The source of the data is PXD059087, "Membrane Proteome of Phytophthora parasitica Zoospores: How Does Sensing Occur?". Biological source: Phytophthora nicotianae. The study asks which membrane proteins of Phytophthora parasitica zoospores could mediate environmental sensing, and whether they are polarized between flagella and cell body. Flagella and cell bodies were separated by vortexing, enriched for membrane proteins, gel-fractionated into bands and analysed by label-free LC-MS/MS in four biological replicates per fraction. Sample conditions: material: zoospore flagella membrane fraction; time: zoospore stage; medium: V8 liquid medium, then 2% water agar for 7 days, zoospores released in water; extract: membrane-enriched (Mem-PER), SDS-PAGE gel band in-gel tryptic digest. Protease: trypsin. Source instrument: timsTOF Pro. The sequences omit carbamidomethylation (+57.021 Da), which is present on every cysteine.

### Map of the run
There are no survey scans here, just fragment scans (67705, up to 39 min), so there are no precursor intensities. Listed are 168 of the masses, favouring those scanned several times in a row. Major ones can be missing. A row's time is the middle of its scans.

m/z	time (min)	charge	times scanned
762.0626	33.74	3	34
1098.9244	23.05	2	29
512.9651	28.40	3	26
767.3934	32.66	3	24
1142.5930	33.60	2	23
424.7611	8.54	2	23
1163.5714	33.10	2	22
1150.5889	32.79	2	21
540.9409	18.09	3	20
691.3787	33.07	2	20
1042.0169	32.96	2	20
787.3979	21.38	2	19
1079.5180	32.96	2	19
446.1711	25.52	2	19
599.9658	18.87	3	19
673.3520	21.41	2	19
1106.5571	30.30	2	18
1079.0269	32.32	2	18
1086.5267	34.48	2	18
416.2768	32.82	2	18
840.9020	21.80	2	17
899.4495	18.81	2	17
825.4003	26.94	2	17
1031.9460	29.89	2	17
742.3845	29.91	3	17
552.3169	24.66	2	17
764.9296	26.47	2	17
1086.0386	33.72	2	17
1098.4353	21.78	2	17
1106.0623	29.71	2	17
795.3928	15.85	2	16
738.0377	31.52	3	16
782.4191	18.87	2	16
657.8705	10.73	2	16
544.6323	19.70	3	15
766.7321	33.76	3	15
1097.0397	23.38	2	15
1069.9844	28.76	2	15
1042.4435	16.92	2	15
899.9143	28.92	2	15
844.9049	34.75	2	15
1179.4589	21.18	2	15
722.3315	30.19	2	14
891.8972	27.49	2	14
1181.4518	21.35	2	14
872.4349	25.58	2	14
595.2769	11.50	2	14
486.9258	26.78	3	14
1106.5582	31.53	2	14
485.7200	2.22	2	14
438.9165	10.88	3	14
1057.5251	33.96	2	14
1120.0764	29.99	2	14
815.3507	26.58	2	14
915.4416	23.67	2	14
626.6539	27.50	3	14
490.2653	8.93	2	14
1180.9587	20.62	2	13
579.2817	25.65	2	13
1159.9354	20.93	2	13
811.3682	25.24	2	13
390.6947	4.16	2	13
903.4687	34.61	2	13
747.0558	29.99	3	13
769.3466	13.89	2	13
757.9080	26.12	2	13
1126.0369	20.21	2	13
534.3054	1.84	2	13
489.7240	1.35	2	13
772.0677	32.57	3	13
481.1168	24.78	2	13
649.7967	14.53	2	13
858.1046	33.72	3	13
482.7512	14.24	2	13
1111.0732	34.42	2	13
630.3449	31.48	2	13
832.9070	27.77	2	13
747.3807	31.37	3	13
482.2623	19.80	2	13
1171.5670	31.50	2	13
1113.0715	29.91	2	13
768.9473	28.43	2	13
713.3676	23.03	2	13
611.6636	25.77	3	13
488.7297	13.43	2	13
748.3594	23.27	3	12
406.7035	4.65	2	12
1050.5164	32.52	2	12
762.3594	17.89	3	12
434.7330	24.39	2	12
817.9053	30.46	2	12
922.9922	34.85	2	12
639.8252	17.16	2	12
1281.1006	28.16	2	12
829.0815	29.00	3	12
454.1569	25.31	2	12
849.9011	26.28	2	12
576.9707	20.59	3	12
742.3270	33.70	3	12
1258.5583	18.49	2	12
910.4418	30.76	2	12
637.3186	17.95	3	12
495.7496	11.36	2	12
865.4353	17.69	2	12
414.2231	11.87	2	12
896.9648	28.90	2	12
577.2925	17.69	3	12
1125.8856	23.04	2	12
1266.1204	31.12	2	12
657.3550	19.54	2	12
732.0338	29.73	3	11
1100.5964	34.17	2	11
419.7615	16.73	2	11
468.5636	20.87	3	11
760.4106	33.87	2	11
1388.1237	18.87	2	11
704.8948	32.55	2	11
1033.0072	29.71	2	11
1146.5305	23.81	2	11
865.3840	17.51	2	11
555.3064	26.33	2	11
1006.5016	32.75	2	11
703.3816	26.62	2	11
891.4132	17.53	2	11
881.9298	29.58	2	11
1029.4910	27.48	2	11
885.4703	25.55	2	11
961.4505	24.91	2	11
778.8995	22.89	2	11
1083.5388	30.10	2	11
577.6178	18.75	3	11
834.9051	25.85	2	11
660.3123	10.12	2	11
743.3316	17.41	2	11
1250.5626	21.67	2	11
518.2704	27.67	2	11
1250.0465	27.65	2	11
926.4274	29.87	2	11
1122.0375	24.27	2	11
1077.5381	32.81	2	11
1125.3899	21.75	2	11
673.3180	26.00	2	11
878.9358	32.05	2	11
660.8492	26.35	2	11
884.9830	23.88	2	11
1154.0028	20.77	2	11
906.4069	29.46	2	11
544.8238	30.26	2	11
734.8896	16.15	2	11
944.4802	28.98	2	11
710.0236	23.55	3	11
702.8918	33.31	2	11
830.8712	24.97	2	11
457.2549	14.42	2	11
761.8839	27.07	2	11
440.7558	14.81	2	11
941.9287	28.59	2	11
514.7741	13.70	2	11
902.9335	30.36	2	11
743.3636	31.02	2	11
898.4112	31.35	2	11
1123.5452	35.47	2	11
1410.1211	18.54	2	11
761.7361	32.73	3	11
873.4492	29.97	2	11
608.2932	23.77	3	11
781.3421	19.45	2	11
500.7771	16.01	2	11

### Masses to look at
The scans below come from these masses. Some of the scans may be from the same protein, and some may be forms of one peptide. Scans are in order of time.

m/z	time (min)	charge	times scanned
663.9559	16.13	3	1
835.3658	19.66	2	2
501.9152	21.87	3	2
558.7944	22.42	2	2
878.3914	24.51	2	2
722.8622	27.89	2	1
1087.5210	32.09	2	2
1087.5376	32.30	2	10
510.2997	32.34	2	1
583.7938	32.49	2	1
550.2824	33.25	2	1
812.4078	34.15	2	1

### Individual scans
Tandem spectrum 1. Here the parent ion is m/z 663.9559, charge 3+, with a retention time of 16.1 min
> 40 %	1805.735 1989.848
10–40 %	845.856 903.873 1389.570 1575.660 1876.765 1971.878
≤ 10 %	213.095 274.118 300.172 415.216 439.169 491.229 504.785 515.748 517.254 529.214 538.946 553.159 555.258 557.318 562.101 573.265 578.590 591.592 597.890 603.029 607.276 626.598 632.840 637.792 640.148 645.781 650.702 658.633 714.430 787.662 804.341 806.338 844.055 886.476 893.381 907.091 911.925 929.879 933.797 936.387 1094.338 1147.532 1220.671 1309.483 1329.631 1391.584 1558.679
Candidates:
  LADDWDEDSDDRPTSPR - near certain
From: Uncharacterized protein (L915_04384, W2HA96)
Fragment assignments:
- precursor, 1989.848
- y15, 1805.735
- y16, 1876.765
- y13, 1575.660
- y12, 1389.570
- y14++, 845.856
- y11++, 637.792
- y10++, 573.265
- y9++, 515.748
- y16-H2O++, 929.879

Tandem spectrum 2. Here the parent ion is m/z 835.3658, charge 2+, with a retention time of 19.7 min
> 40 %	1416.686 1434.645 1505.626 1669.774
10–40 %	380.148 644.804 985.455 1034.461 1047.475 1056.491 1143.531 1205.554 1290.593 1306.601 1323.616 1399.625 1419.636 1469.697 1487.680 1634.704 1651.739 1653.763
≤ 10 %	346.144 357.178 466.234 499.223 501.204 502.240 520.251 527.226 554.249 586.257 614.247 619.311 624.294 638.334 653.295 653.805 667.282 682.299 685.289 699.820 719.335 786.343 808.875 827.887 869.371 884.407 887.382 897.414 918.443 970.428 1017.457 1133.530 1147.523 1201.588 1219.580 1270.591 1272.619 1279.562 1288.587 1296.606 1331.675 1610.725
Candidates:
  SYEFSATTTQYEDK - near certain
From: Disulfide-isomerase 5-4 protein (AM587_10015338, W2I7Y0)
Fragment assignments:
- b13-H2O, 1505.626
- y8, 985.455
- y10, 1143.531
- y12, 1419.636
- b3, 380.148
- y9, 1056.491
- y11, 1290.593
- b8-H2O, 869.371
- b11, 1279.562
- b5, 614.247
- y7, 884.407
- b7, 786.343
- y4, 554.249
- a5, 586.257
- b6, 685.289
- b6-H2O, 667.282
- b8, 887.382
- b9-H2O, 970.428

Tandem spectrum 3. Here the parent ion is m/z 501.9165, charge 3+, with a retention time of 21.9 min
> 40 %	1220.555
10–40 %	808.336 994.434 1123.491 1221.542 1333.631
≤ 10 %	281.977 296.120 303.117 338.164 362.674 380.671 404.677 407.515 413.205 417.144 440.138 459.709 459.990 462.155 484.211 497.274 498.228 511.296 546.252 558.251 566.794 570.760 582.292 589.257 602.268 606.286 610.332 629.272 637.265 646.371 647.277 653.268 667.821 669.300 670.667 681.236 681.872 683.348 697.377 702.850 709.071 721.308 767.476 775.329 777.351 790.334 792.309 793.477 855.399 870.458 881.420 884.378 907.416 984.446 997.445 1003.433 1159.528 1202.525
Candidates:
  VALPESVSDHMYR - near certain
From: 5'-deoxynucleotidase (L916_01408, W2JRR4)
Fragment assignments:
- y10, 1220.555
- y9, 1123.491
- y11, 1333.631
- y4, 606.286
- y10-H2O, 1202.525
- y7, 907.416
- y10-NH3++, 602.268
- y5, 721.308
- y6-H2O, 790.334
- y6++, 404.677
- internal PESV, 413.205
- y4-NH3, 589.257

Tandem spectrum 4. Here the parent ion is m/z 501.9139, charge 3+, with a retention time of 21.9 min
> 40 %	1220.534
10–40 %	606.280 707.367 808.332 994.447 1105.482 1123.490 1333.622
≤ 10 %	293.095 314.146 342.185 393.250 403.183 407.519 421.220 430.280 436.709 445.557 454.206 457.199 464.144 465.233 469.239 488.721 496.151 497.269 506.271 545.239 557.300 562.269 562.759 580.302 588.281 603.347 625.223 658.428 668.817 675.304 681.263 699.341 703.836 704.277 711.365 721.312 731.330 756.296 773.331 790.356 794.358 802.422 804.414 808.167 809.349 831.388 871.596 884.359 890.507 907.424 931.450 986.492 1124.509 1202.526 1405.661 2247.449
Same precursor as scan 3 and at about the same time. The peaks in common include that scan's y4, y5, y7, y9, y10 and y11.
Candidates:
  VALPESVSDHMYR - near certain
From: 5'-deoxynucleotidase (L916_01408, W2JRR4)
Fragment assignments:
- y10, 1220.534
- y8, 994.447
- y6, 808.332
- y9-H2O, 1105.482
- y4, 606.280
- y11, 1333.622
- y9, 1123.490
- y7, 907.424
- y7++, 454.206
- y8-H2O++, 488.721
- y5, 721.312
- y10+++, 407.519
- y10-H2O, 1202.526
- y5-NH3, 704.277
- internal ESVS, 403.183

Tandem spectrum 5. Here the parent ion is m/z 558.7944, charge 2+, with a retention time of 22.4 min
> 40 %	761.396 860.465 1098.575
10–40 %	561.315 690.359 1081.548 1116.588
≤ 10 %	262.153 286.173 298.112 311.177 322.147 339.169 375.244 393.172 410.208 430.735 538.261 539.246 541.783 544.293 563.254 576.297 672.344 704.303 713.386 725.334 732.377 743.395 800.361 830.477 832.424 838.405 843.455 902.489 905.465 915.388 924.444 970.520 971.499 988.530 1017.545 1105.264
Candidates:
  QQVAEWLSR - near certain
From: Uncharacterized protein (L915_04384, W2HA96)
Fragment assignments:
- y6, 761.396
- y7, 860.465
- y5, 690.359
- y4, 561.315
- precursor, 1116.588
- b3-NH3, 339.169
- y5-H2O, 672.344
- b4-NH3, 410.208
- y6-H2O, 743.395
- y8-H2O, 970.520
- y8, 988.530
- b5-NH3, 539.246
- y4-NH3, 544.293
- b7-NH3, 838.405
- y8-NH3, 971.499
- b6-NH3, 725.334
- b5-H2O, 538.261
- y2, 262.153
- y7++, 430.735

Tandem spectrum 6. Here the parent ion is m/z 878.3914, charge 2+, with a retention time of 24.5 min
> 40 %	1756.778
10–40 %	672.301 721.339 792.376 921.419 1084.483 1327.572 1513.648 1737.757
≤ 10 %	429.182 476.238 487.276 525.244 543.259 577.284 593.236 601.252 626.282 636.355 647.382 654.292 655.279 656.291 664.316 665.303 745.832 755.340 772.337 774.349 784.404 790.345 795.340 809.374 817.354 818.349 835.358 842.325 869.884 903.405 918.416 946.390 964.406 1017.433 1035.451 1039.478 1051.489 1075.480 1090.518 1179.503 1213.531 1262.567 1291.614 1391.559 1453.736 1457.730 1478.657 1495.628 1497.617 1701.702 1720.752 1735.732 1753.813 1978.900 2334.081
Candidates:
  ELWNEYEAGSTEEAK - near certain
From: 5'-deoxynucleotidase (L916_01408, W2JRR4)
Fragment assignments:
- y13, 1513.648
- y7, 721.339
- y9, 921.419
- y8, 792.376
- y10, 1084.483
- b5, 672.301
- y12, 1327.572
- b5-H2O, 654.292
- precursor-NH3++, 869.884
- b7, 964.406
- y11, 1213.531
- b6, 835.358
- y6, 664.316
- b8, 1035.451
- y5, 577.284
- b5-NH3, 655.279
- b6-H2O, 817.354
- y13-H2O, 1495.628
- b4-H2O, 525.244
- y9-H2O, 903.405
- b8-H2O, 1017.433
- b10, 1179.503
- b7-H2O, 946.390
- y4, 476.238
- b4, 543.259
- internal WNEY, 593.236

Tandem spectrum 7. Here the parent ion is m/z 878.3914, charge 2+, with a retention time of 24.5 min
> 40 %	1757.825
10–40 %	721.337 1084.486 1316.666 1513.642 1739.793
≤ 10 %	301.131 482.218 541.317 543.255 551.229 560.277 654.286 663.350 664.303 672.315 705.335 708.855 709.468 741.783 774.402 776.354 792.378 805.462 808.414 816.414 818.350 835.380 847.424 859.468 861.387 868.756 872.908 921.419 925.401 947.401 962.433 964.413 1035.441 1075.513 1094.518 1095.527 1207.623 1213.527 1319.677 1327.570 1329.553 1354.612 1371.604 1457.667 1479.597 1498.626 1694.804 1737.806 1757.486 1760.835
Same precursor as scan 6 and at about the same time. Shared peaks include that scan's b8, y7, y8, y9, y10, y11, y12 and y13.
Candidates:
  ELWNEYEAGSTEEAK - near certain
From: 5'-deoxynucleotidase (L916_01408, W2JRR4)
Fragment assignments:
- y13, 1513.642
- y10, 1084.486
- y7, 721.337
- y9, 921.419
- y8, 792.378
- b5-H2O, 654.286
- b6-NH3, 818.350
- b8, 1035.441
- y12, 1327.570
- b4, 543.255
- y11, 1213.527
- b7, 964.413

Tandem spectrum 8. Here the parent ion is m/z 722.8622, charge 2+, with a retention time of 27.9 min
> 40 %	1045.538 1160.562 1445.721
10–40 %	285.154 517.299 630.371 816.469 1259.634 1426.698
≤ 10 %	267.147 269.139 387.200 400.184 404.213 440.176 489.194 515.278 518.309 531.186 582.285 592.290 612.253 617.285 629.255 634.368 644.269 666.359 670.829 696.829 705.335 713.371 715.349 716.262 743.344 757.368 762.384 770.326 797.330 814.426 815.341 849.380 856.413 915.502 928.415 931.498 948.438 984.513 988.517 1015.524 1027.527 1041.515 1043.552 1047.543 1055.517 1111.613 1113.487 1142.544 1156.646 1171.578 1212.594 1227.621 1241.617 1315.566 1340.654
Candidates:
  NAVDGGDWIIQEK - near certain
From: Alpha-L-glutamate ligase-related protein ATP-grasp domain-containing protein (AM587_10017425, W2LLG0)
Fragment assignments:
- y10, 1160.562
- y9, 1045.538
- y11, 1259.634
- y4, 517.299
- y5, 630.371
- y6, 816.469
- b3, 285.154
- y8, 988.517
- y3, 404.213
- y11-H2O, 1241.617
- b4, 400.184
- b9, 928.415
- y7, 931.498
- y9-H2O, 1027.527
- b8, 815.341
- b10, 1041.515
- b3-H2O, 267.147
- y10-H2O, 1142.544
- b5-NH3, 440.176
- b8-H2O, 797.330
- b7, 629.255

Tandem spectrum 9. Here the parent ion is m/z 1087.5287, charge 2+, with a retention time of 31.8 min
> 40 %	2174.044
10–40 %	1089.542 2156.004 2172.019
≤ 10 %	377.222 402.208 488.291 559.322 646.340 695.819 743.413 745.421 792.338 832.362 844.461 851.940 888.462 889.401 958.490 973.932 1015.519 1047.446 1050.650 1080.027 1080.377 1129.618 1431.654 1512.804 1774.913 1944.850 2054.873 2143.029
Candidates:
  EALDEICNTLGNTPSAAEIR - very likely
From: 5'-deoxynucleotidase (L916_01408, W2JRR4)
Fragment assignments:
- precursor, 2174.044
- y7, 743.413
- y8, 844.461
- y10, 1015.519
- y9, 958.490
- y5, 559.322
- y4, 488.291
- b13, 1431.654
- y6, 646.340

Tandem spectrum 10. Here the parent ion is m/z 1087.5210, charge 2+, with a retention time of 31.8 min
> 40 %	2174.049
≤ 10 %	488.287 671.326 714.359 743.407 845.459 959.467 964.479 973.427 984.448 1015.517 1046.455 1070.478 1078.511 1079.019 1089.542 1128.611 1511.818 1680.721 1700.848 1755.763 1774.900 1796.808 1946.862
Same precursor as scan 9 and at about the same time. Shared peaks include scan 9's y4, y7 and y10.
Candidates:
  EALDEICNTLGNTPSAAEIR - very likely
From: 5'-deoxynucleotidase (L916_01408, W2JRR4)
Fragment assignments:
- precursor, 2174.049
- y7, 743.407
- precursor-NH3++, 1079.019
- y10, 1015.517
- b6, 671.326
- b9, 1046.455
- y11, 1128.611
- y4, 488.287
- precursor-H2O++, 1078.511

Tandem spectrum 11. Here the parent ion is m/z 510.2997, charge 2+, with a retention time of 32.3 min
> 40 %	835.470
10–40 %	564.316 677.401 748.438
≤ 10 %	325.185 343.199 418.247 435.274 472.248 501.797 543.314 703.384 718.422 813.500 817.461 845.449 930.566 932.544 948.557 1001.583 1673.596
Candidates:
  ALSAIEFLR - near certain
From: 5'-deoxynucleotidase (L916_01408, W2JRR4)
Fragment assignments:
- y7, 835.470
- y5, 677.401
- y6, 748.438
- y4, 564.316
- y3, 435.274
- y8, 948.557
- y3-NH3, 418.247
- y7-H2O, 817.461
- b4, 343.199
- b4-H2O, 325.185

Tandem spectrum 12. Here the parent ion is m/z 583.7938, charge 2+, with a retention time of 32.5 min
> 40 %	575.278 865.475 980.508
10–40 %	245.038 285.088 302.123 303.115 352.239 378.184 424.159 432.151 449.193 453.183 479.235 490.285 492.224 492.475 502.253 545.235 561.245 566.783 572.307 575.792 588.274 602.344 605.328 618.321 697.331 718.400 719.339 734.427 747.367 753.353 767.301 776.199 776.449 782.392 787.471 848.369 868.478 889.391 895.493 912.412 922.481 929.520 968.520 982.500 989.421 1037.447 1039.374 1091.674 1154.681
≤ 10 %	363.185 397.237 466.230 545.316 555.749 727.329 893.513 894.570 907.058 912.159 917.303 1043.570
Candidates:
  WDFLIESEK - near certain
From: Alpha-L-glutamate ligase-related protein ATP-grasp domain-containing protein (AM587_10017425, W2LLG0)
Fragment assignments:
- y7, 865.475
- precursor-NH3++, 575.278
- y8, 980.508
- y4, 492.224
- y6, 718.400
- y3, 363.185

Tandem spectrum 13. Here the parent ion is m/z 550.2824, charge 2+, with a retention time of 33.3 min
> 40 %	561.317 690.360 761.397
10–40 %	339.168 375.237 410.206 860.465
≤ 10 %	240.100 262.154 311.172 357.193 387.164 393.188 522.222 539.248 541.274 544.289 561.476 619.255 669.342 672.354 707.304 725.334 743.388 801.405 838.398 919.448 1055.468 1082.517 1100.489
Compared with scan 5, this peptide measures about 17.02 Da lighter. Shared peaks include that scan's y2, y4, y5, y6 and y7.
Candidates:
  (-17.03)-QQVAEWLSR - near certain
From: Uncharacterized protein (L915_04384, W2HA96)
Fragment assignments:
- y6, 761.397
- y5, 690.360
- y4, 561.317
- y7, 860.465
- b3, 339.168
- b4, 410.206
- y3, 375.237
- b5, 539.248
- b6, 725.334
- a3, 311.172
- y6-H2O, 743.388
- y5-H2O, 672.354
- b2, 240.100
- y2, 262.154
- precursor-H2O++, 541.274
- b5-NH3, 522.222
- y4-NH3, 544.289

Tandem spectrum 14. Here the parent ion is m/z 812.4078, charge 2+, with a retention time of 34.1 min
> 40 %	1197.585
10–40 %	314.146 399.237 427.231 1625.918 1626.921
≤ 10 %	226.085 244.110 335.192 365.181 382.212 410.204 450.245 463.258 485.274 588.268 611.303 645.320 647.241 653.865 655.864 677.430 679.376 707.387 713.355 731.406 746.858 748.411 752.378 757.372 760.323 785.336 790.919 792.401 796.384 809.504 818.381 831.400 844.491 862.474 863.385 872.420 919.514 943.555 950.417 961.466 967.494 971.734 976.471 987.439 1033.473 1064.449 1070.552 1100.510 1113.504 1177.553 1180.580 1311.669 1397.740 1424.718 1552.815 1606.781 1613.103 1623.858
Candidates:
  AQNIPLDDFFQSTK - near certain
From: 5'-deoxynucleotidase (L916_01408, W2JRR4)
Fragment assignments:
- y10, 1197.585
- a4, 399.237
- b4, 427.231
- b3, 314.146
- y9, 1100.510
- y8, 987.439
- y7, 872.420
- internal PLDDF, 588.268
- b4-NH3, 410.204
- y3, 335.192
- y4, 463.258
- y12, 1424.718

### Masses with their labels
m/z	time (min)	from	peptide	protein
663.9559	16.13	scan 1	LADDWDEDSDDRPTSPR	Uncharacterized protein (W2HA96)
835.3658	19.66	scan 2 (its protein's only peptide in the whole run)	SYEFSATTTQYEDK	Disulfide-isomerase 5-4 protein (W2I7Y0) (rests on one peptide)
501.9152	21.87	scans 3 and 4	VALPESVSDHMYR	5'-deoxynucleotidase (W2JRR4)
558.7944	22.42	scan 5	QQVAEWLSR	Uncharacterized protein (W2HA96)
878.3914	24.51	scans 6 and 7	ELWNEYEAGSTEEAK	5'-deoxynucleotidase (W2JRR4)
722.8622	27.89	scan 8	NAVDGGDWIIQEK	Alpha-L-glutamate ligase-related protein ATP-grasp domain-containing protein (W2LLG0)
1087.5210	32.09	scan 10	EALDEICNTLGNTPSAAEIR	5'-deoxynucleotidase (W2JRR4)
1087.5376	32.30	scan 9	EALDEICNTLGNTPSAAEIR	5'-deoxynucleotidase (W2JRR4)
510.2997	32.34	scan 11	ALSAIEFLR	5'-deoxynucleotidase (W2JRR4)
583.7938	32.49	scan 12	WDFLIESEK	Alpha-L-glutamate ligase-related protein ATP-grasp domain-containing protein (W2LLG0)
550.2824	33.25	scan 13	(-17.03)-QQVAEWLSR	Uncharacterized protein (W2HA96)
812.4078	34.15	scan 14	AQNIPLDDFFQSTK	5'-deoxynucleotidase (W2JRR4)

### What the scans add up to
- Scans 1, 5 and 13: 2 peptides of Uncharacterized protein (L915_04384, W2HA96). These scans cover residues 161-169 and 303-319 of its 331 residues.
- Scans 3, 4, 6, 7, 9, 10, 11 and 14: 5 peptides of 5'-deoxynucleotidase (L916_01408, W2JRR4). These scans cover residues 9-17, 35-47, 101-135 and 174-187 of its 218 residues.
- Scans 8 and 12: 2 peptides of Alpha-L-glutamate ligase-related protein ATP-grasp domain-containing protein (AM587_10017425, W2LLG0). These scans cover residues 177-185 and 218-230 of its 426 residues.